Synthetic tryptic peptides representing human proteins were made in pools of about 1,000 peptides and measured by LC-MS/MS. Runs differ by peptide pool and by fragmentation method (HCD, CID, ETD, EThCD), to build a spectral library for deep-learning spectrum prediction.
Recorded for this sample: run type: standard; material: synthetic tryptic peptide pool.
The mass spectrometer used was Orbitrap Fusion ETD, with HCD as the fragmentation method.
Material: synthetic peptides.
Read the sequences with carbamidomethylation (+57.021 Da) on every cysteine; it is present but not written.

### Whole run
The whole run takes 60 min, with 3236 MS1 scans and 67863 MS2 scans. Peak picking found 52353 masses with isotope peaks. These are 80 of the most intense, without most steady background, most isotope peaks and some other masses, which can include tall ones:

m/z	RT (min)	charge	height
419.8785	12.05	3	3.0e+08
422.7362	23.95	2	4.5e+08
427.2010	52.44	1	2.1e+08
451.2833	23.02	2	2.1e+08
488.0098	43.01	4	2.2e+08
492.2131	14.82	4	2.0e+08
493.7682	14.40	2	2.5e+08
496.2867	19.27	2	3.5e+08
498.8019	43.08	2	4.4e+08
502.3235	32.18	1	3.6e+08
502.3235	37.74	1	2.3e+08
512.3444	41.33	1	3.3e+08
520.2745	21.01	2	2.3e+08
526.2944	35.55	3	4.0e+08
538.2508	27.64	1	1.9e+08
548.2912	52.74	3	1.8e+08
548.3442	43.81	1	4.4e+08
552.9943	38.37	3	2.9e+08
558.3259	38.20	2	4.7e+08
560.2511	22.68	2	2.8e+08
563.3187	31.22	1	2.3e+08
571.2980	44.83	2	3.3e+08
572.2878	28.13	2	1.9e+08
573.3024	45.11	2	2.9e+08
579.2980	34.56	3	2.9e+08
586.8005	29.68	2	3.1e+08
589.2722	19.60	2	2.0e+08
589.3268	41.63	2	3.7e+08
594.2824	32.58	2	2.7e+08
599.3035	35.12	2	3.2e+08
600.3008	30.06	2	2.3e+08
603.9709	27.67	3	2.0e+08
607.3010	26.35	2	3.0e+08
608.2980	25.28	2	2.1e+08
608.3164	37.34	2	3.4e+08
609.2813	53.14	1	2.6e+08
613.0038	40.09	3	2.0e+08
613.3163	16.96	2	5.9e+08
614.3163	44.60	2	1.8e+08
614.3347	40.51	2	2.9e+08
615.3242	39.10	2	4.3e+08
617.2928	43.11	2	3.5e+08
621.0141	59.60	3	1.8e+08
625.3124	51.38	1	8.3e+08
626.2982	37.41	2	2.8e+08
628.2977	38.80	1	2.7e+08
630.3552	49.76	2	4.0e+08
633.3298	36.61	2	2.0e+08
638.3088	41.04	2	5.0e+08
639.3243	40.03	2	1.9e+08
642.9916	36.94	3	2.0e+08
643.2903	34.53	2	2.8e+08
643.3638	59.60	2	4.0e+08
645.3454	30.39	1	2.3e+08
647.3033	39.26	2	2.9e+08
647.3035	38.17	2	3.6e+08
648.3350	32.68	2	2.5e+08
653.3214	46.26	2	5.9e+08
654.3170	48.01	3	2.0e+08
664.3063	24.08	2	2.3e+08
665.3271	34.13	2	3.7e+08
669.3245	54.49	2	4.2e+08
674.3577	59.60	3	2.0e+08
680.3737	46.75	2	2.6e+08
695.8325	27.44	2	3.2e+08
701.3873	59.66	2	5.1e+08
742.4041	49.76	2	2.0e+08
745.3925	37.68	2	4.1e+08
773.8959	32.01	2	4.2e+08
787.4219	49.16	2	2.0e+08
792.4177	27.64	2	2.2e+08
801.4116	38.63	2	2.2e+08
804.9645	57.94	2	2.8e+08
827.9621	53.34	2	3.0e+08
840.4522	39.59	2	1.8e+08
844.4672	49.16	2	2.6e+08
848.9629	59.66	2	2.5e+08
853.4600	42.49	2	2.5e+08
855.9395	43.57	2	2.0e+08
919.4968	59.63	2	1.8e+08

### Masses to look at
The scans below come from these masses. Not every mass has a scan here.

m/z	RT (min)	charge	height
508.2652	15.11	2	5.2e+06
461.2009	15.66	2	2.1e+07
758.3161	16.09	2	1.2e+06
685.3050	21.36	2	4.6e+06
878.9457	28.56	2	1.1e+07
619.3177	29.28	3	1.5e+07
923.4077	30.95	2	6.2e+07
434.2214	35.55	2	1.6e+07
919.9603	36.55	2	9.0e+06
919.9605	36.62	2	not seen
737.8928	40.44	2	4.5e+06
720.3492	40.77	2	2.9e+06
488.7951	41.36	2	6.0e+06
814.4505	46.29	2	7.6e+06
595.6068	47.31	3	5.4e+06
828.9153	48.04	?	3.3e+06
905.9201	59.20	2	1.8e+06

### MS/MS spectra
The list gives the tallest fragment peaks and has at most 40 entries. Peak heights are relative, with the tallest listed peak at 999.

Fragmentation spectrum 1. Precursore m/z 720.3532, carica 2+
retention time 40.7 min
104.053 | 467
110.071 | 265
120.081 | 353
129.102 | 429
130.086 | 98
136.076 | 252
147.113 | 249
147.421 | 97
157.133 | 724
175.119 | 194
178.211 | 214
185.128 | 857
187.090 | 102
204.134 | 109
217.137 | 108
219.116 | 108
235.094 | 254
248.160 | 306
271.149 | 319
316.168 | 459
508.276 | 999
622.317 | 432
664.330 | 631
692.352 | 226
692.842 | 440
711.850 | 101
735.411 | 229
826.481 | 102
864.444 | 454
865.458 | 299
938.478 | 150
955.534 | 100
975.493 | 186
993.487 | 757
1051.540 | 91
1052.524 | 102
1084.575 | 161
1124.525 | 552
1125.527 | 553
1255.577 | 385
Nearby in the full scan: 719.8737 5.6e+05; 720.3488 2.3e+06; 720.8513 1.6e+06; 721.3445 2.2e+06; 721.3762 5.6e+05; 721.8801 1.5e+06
Best candidate: ALMMEELNPYTK (highly likely, 90%)
Ion assignments: 508.276: y4 | 185.128: b2 | 993.487: y8 | 157.133: a2 | 1125.527: y9 isotope | 1124.525: y9 | 104.053: immonium M | 316.168: b3 | 864.444: y7 | 622.317: y5 | 129.102: y1-H2O | 1255.577: y10 | 248.160: y2 | 865.458: y7 isotope | 136.076: immonium Y | 147.113: y1 | 735.411: y6 | 130.086: y1-NH3

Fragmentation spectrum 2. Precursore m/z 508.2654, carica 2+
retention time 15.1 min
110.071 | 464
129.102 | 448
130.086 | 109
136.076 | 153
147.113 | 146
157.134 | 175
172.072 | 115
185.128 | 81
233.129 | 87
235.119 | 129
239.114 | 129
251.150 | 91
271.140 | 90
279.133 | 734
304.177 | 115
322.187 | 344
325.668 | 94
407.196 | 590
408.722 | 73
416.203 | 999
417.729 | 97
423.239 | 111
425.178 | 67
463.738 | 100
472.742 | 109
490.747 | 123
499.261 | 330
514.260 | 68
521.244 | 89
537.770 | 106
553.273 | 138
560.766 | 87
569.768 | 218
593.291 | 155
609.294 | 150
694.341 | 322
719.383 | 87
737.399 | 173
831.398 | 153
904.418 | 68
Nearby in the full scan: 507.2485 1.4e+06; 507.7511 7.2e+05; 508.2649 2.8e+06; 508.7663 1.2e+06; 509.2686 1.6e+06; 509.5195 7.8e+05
Best candidate: ALHTADKPY (more likely than not, 80%) or AIHTGEKPY (less likely, 5%) or ALHTGEKPY (less likely, 5%)
Ion assignments, taking the likeliest candidate: 416.203: y7++ | 279.133: y2 | 407.196: y7-H2O++ | 110.071: immonium H | 322.187: b3 | 499.261: p-H2O++ | 694.341: y6 | 157.134: a2 | 737.399: b7 | 593.291: y5 | 136.076: immonium Y | 831.398: y7 | 609.294: b6 | 239.114: int(HT) | 304.177: b3-H2O | 423.239: b4 | 472.742: y8++ | 463.738: y8-H2O++ | 417.729: b8++ | 251.150: int(LH) | 719.383: b7-H2O | 185.128: b2 | 408.722: b8-H2O++ | 425.178: int(HTAD)

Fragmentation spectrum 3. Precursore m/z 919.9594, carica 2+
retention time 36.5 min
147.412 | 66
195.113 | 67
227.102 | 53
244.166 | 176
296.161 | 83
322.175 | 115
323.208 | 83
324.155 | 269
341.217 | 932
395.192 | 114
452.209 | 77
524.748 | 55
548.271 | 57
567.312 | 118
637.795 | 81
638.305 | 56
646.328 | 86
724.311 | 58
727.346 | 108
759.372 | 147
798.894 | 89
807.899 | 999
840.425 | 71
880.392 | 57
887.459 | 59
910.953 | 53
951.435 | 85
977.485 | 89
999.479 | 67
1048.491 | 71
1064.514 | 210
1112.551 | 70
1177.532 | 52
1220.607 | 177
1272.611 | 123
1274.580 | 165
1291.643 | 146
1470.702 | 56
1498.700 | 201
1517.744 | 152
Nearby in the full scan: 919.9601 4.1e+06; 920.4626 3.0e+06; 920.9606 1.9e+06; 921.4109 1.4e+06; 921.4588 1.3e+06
Best candidate: [Gln->pyro-Glu]-QLPPEAGVSHLCPEPPK (almost certain, 99%)
Ion assignments: 807.899: y15++ | 341.217: y3 | 324.155: int(PPE) | 1064.514: y9 | 1498.700: b14 | 1220.607: y11 | 244.166: y2 | 1517.744: y14 | 759.372: y14++ | 1291.643: y12 | 1272.611: b12 | 567.312: y5 | 322.175: b3 | 395.192: int(PPEA) | 727.346: y6 | 798.894: y15-H2O++ | 977.485: y8 | 646.328: y12++ | 323.208: y3-H2O | 452.209: int(PPEAG) | 840.425: y7 | 999.479: b10 | 195.113: int(PP) | 548.271: b5 | 1470.702: a14 | 227.102: int(PE) | 910.953: p-H2O++

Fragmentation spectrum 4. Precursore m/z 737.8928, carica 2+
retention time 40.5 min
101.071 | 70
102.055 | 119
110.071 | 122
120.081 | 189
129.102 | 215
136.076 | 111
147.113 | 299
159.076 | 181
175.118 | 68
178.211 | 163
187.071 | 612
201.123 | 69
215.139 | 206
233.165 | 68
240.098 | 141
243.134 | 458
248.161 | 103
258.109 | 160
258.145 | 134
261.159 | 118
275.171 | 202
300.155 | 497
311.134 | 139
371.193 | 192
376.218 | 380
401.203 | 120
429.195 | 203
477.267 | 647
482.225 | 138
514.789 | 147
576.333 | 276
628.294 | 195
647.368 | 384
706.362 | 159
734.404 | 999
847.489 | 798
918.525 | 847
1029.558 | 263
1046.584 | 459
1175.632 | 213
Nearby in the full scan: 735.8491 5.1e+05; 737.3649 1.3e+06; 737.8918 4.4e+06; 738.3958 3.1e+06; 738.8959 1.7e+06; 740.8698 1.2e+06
Best candidate: GELEQALSAVTTQK (almost certain, 99%)
Ion assignments: 734.404: y7 | 918.525: y9 | 847.489: y8 | 477.267: y4 | 187.071: b2 | 300.155: b3 | 1046.584: y10 | 243.134: int(EL) | 647.368: y6 | 376.218: y3 | 147.113: y1 | 576.333: y5 | 1029.558: y10-NH3 | 129.102: y1-H2O | 1175.632: y11 | 215.139: int(EL-CO) | 429.195: b4 | 275.171: y2 | 628.294: b6 | 371.193: int(LEQ) | 159.076: a2 | 258.109: int(EQ) | 514.789: y10-H2O++ | 240.098: int(EQ-H2O) | 258.145: y2-NH3 | 401.203: a4 | 102.055: immonium E | 101.071: immonium Q | 201.123: int(LS)

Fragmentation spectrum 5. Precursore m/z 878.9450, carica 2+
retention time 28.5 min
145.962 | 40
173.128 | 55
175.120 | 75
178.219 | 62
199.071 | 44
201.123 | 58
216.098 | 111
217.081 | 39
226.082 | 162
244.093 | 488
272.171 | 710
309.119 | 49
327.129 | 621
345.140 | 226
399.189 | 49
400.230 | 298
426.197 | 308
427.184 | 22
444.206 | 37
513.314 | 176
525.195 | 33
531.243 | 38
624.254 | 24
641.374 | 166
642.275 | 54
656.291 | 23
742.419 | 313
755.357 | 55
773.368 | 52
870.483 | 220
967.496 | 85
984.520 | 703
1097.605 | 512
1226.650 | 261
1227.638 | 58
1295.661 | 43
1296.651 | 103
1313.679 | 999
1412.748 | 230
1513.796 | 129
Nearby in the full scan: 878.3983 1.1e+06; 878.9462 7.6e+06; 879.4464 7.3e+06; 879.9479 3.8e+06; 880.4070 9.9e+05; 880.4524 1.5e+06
Best candidate: NETVSELNQTQLQPR (almost certain, 99%)
Ion assignments: 1313.679: y11 | 272.171: y2 | 984.520: y8 | 327.129: b3-H2O | 1097.605: y9 | 244.093: b2 | 742.419: y6 | 426.197: b4-H2O | 400.230: y3 | 1226.650: y10 | 1412.748: y12 | 345.140: b3 | 870.483: y7 | 513.314: y4 | 641.374: y5 | 226.082: b2-H2O | 1513.796: y13 | 216.098: a2 | 1296.651: y11-NH3 | 967.496: y8-NH3 | 175.120: y1 | 1227.638: y10 isotope | 201.123: int(TV) | 173.128: int(TV-CO) | 755.357: b7-H2O | 642.275: b6-H2O | 773.368: b7 | 199.071: int(SE-H2O) | 1295.661: y11-H2O | 217.081: int(SE) | 531.243: b5 | 444.206: b4 | 427.184: b4-NH3

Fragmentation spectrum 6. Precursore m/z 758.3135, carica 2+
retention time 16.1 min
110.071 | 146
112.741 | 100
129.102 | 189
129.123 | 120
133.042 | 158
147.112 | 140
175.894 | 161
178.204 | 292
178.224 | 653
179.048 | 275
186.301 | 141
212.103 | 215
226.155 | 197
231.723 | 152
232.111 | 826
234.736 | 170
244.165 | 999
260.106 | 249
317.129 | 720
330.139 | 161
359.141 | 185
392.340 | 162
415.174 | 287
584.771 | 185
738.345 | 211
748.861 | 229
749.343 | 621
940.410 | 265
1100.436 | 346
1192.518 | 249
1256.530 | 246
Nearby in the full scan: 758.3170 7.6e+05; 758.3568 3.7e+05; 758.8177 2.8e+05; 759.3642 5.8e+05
Best candidate: CVGVCSDGAASM[Oxidation]TGK (highly likely, 90%)
Ion assignments: 232.111: a2 | 317.129: b3 | 1100.436: y11 | 940.410: y10 | 260.106: b2 | 1192.518: y13-CH4SO | 1256.530: y13 | 738.345: y8 | 129.102: y1-H2O | 133.042: a1 | 147.112: y1

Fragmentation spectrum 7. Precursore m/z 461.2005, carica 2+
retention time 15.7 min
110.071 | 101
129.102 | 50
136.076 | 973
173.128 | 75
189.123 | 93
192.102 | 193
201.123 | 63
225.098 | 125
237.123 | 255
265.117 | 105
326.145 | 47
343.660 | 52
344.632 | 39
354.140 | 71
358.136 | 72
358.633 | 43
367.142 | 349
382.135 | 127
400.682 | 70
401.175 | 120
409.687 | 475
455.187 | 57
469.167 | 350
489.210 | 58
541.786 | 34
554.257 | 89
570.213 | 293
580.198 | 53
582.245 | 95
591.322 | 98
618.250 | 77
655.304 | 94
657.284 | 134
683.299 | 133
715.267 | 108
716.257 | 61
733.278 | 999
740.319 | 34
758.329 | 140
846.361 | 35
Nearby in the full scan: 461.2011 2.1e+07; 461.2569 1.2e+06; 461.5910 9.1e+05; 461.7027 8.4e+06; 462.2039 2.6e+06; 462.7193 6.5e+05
Best candidate: YTSHEDIG (almost certain, 99%)
Ion assignments: 733.278: b6 | 136.076: immonium Y | 469.167: int(SHED) | 367.142: b6++ | 237.123: a2 | 758.329: y7 | 657.284: y6 | 382.135: int(HED) | 225.098: int(SH) | 715.267: b6-H2O | 265.117: b2 | 110.071: immonium H | 189.123: y2 | 618.250: b5 | 358.136: b6-H2O++ | 354.140: int(SHE) | 489.210: b4 | 455.187: int(TSHE) | 326.145: int(TSH) | 358.633: b6-H2O++ isotope | 846.361: b7 | 740.319: y7-H2O

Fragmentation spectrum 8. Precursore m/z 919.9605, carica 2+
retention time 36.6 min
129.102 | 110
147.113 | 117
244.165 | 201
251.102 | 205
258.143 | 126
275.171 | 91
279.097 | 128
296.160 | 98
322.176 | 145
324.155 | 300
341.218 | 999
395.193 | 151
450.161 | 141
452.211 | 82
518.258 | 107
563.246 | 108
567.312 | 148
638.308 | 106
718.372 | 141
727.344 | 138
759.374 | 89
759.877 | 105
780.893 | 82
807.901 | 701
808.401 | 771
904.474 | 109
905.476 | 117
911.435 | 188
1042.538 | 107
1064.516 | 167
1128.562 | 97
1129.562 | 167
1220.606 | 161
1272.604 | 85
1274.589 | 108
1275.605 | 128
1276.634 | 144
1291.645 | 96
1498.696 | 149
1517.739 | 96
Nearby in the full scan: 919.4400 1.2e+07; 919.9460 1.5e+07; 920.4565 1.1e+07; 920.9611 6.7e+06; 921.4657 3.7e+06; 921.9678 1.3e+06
The same precursor as scan 3 and at about the same time. Shared peaks include scan 3's y5, y6, y9, y11, y12, y14, y14++ and y15++.
Best candidate: [Gln->pyro-Glu]-QLPPEAGVSHLCPEPPK (almost certain, 99%)
Ion assignments: 341.218: y3 | 808.401: y15++ isotope | 807.901: y15++ | 324.155: int(PPE) | 244.165: y2 | 1064.516: y9 | 1220.606: y11 | 395.193: int(PPEA) | 1498.696: b14 | 567.312: y5 | 322.176: b3 | 727.344: y6 | 147.113: y1 | 129.102: y1-H2O | 759.877: y14++ isotope | 1517.739: y14 | 1291.645: y12 | 759.374: y14++ | 1272.604: b12 | 452.211: int(PPEAG)

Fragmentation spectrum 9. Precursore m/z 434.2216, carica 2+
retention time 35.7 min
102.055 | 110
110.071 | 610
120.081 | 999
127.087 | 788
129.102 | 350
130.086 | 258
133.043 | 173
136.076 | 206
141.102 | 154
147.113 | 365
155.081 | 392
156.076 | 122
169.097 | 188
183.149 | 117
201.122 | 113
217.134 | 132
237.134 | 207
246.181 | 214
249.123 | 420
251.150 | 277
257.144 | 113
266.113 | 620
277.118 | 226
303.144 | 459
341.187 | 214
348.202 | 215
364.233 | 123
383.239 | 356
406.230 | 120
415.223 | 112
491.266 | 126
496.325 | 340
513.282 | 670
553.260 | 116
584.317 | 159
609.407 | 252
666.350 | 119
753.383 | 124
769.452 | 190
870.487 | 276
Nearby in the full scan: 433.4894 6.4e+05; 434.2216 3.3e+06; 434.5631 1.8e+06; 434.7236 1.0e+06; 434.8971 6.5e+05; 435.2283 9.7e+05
Best candidate: EGPAPLHF (almost certain, 99%)
Ion assignments: 120.081: immonium F | 513.282: y4 | 266.113: b3-H2O | 110.071: immonium H | 303.144: y2 | 348.202: int(PLH) | 341.187: y6++ | 584.317: y5 | 257.144: y4++ | 102.055: a1

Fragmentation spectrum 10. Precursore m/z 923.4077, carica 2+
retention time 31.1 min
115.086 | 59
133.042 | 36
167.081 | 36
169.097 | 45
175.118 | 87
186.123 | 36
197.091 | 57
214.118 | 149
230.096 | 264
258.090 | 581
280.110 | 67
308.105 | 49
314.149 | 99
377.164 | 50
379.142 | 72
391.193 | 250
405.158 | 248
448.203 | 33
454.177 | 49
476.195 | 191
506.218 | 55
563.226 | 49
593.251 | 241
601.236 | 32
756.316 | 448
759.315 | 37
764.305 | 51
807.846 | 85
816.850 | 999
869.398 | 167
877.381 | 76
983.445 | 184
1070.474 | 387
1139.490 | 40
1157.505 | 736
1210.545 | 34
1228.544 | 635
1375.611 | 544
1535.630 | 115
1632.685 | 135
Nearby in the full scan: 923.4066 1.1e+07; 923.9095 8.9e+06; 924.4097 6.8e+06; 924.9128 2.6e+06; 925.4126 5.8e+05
Best candidate: VNPCFASSNIYSDSER (almost certain, 99%)
Ion assignments: 816.850: y14++ | 1157.505: y10 | 1228.544: y11 | 258.090: int(PC) | 1375.611: y12 | 756.316: y6 | 1070.474: y9 | 230.096: int(PC-CO) | 391.193: y3 | 405.158: int(PCF) | 593.251: y5 | 476.195: int(PCFA) | 983.445: y8 | 869.398: y7 | 214.118: b2 | 1632.685: y14 | 1535.630: y13 | 175.118: y1 | 807.846: y14-H2O++ | 379.142: int(CFA) | 280.110: int(CF-CO) | 197.091: b2-NH3 | 506.218: y4 | 308.105: int(CF) | 563.226: int(PCFAS) | 454.177: b4-NH3 | 1139.490: y10-H2O | 759.315: b7-NH3 | 133.042: immonium C(cam) | 186.123: a2

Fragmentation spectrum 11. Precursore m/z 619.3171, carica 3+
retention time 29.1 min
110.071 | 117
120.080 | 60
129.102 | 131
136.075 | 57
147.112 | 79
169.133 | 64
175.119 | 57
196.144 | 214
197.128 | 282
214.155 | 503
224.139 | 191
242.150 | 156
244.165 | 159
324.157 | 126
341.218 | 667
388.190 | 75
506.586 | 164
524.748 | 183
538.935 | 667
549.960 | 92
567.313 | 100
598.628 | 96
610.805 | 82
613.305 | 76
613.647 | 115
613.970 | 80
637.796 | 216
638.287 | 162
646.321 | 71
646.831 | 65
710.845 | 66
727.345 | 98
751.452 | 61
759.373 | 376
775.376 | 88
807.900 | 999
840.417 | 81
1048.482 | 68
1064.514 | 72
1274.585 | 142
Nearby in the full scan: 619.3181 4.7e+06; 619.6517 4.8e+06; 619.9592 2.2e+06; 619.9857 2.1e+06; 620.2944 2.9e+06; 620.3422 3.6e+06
Compared with scan 8, the neutral mass is about 17.02 Da heavier. The peaks in common include scan 8's y1, y2, y3, y5, y6, y9, y14++ and y15++.
Best candidate: QLPPEAGVSHLCPEPPK (almost certain, 99%)
Ion assignments: 807.900: y15++ | 538.935: y15+++ | 341.218: y3 | 214.155: a2 | 759.373: y14++ | 224.139: b2-H2O | 506.586: y14+++ | 244.165: y2 | 242.150: b2 | 129.102: y1-H2O | 324.157: int(PPE) | 110.071: immonium H | 567.313: y5 | 727.345: y6 | 610.805: y11++ | 147.112: y1 | 1064.514: y9 | 646.321: y12++ | 710.845: y13++ | 646.831: y12++ isotope

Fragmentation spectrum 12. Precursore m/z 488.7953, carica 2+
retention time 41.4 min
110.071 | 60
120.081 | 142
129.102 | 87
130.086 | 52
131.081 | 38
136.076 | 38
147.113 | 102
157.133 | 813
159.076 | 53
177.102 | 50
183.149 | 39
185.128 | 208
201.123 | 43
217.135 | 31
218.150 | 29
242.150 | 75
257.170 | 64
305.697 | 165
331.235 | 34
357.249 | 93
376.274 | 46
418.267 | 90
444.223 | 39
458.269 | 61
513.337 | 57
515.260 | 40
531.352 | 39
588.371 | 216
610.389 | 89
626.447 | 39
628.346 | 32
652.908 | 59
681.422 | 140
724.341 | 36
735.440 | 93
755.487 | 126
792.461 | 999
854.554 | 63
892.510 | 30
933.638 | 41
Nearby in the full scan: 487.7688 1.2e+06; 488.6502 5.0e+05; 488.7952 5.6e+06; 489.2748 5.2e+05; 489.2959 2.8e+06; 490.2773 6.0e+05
Best candidate: AIGFGISLAK (almost certain, 99%)
Ion assignments: 792.461: y8 | 157.133: a2 | 588.371: y6 | 185.128: b2 | 120.081: immonium F | 147.113: y1 | 735.440: y7 | 418.267: y4 | 129.102: y1-H2O | 242.150: b3 | 257.170: y5-H2O++ | 513.337: y5-H2O | 130.086: y1-NH3 | 201.123: y2-NH3 | 531.352: y5 | 331.235: y3 | 628.346: b7-H2O | 218.150: y2

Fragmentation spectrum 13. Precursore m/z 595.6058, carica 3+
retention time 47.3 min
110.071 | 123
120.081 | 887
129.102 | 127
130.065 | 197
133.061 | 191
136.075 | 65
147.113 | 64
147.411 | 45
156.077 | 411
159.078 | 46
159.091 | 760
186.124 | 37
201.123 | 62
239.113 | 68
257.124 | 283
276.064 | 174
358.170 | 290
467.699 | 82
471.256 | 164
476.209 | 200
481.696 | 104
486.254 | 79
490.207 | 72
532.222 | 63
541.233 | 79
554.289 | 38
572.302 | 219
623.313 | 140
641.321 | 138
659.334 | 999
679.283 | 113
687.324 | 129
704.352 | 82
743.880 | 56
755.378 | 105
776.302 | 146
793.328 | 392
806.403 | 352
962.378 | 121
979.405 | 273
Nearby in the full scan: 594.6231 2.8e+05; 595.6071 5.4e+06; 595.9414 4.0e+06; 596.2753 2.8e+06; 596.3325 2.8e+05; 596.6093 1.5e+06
Best candidate: DCGKAFNWFSTLTTH (almost certain, 99%)
Ion assignments: 659.334: y6 | 120.081: immonium F | 159.091: immonium W | 156.077: y1 | 793.328: b7 | 806.403: y7 | 358.170: y3 | 257.124: y2 | 979.405: b8 | 572.302: y5 | 276.064: b2 | 471.256: y4 | 776.302: b7-NH3 | 641.321: y6-H2O | 110.071: immonium H | 962.378: b8-NH3 | 679.283: b6 | 755.378: y13++ | 481.696: b8-NH3++ | 490.207: b8++ | 239.113: y2-H2O | 532.222: b5 | 554.289: y5-H2O | 186.124: int(GK)

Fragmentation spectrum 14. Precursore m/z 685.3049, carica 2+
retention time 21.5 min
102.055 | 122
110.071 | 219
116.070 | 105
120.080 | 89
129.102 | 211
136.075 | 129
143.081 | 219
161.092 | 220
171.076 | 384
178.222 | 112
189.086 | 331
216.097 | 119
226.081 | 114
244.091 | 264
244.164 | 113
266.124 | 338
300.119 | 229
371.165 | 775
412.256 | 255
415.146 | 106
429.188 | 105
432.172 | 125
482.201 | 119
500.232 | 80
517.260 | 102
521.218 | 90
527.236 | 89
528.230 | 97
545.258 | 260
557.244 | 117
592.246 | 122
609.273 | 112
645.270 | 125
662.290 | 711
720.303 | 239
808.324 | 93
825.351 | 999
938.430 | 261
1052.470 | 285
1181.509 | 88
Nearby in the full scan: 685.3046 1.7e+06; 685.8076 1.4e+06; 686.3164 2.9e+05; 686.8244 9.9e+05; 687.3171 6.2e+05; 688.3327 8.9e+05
Best candidate: STENLYYQHQS (almost certain, 99%)
Ion assignments: 825.351: y6 | 371.165: y3 | 662.290: y5 | 171.076: b2-H2O | 266.124: int(QH) | 189.086: b2 | 1052.470: y8 | 244.091: int(EN) | 938.430: y7 | 545.258: b5 | 300.119: b3-H2O | 161.092: a2 | 110.071: immonium H | 136.075: immonium Y | 432.172: b4 | 645.270: y5-NH3 | 102.055: immonium E | 592.246: int(YYQH) | 216.097: y2-H2O | 482.201: y4-NH3 | 557.244: int(YQHQ) | 226.081: int(EN-H2O) | 415.146: b4-NH3 | 429.188: int(YQH) | 517.260: a5 | 528.230: b5-NH3 | 808.324: y6-NH3 | 527.236: b5-H2O | 1181.509: y9

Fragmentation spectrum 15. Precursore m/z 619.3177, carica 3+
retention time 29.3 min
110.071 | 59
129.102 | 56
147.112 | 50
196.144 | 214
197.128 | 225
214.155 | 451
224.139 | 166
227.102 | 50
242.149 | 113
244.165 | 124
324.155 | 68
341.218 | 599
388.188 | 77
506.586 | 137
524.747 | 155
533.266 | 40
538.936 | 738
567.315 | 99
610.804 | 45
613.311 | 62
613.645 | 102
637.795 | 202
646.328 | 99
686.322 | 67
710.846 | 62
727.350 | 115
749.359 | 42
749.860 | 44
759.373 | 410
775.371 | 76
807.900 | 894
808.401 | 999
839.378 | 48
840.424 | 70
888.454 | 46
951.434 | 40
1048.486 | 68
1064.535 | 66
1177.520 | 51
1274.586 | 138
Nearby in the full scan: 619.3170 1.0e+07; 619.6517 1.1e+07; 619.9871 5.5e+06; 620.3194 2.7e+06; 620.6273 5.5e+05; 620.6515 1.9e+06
Same precursor as scan 11 and at about the same time. Recurring here: scan 11's y6, y11++, y12++, y13++, y14++, y14+++, y15++ and y15+++.
Best candidate: QLPPEAGVSHLCPEPPK (almost certain, 99%)
Ion assignments: 808.401: y15++ isotope | 807.900: y15++ | 538.936: y15+++ | 341.218: y3 | 214.155: a2 | 759.373: y14++ | 224.139: b2-H2O | 506.586: y14+++ | 244.165: y2 | 727.350: y6 | 242.149: b2 | 613.645: p-NH3+++ | 646.328: y12++ | 567.315: y5 | 840.424: y7 | 324.155: int(PPE) | 613.311: p-H2O+++ | 710.846: y13++ | 110.071: immonium H | 129.102: y1-H2O | 147.112: y1 | 227.102: int(PE) | 610.804: y11++ | 749.860: b14-NH3++ | 749.359: b14-H2O++

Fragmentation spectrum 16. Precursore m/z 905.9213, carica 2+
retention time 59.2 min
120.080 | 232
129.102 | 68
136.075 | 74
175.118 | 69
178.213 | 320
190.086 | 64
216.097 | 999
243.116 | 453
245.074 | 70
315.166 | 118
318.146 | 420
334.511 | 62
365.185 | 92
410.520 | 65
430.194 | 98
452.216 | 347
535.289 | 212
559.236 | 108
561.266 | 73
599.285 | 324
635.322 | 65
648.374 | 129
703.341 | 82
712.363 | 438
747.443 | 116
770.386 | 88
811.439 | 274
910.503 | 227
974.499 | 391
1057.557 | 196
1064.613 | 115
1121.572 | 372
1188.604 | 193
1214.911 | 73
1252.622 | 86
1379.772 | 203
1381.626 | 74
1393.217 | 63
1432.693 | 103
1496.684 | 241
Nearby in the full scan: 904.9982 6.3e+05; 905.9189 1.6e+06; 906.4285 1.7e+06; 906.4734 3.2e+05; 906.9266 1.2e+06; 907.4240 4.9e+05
Best candidate: TNVDEMFYVLFSM[Oxidation]AK (almost certain, 99%)
Ion assignments: 216.097: b2 | 712.363: y6 | 974.499: y8 | 1121.572: y9 | 452.216: y4 | 599.285: y5 | 811.439: y7 | 1496.684: y12 | 120.080: immonium F | 910.503: y8-CH4SO | 535.289: y5-CH4SO | 1057.557: y9-CH4SO | 1188.604: y10-CH4SO | 648.374: y6-CH4SO | 315.166: b3 | 747.443: y7-CH4SO | 559.236: b5 | 1432.693: y12-CH4SO | 430.194: b4 | 365.185: y3 | 1252.622: y10 | 136.075: immonium Y | 245.074: int(DE) | 129.102: y1-H2O

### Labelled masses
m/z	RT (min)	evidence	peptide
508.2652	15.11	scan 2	ALHTADKPY (uncertain)
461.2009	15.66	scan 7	YTSHEDIG
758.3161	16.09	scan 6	CVGVCSDGAASM[Oxidation]TGK
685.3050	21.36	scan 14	STENLYYQHQS
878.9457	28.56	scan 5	NETVSELNQTQLQPR
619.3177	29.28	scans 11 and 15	QLPPEAGVSHLCPEPPK
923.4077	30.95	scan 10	VNPCFASSNIYSDSER
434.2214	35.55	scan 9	EGPAPLHF
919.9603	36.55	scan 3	[Gln->pyro-Glu]-QLPPEAGVSHLCPEPPK
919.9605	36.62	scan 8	[Gln->pyro-Glu]-QLPPEAGVSHLCPEPPK
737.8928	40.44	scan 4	GELEQALSAVTTQK
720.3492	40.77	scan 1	ALMMEELNPYTK
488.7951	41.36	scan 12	AIGFGISLAK
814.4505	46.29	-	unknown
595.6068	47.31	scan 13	DCGKAFNWFSTLTTH
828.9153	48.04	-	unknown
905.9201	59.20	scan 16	TNVDEMFYVLFSM[Oxidation]AK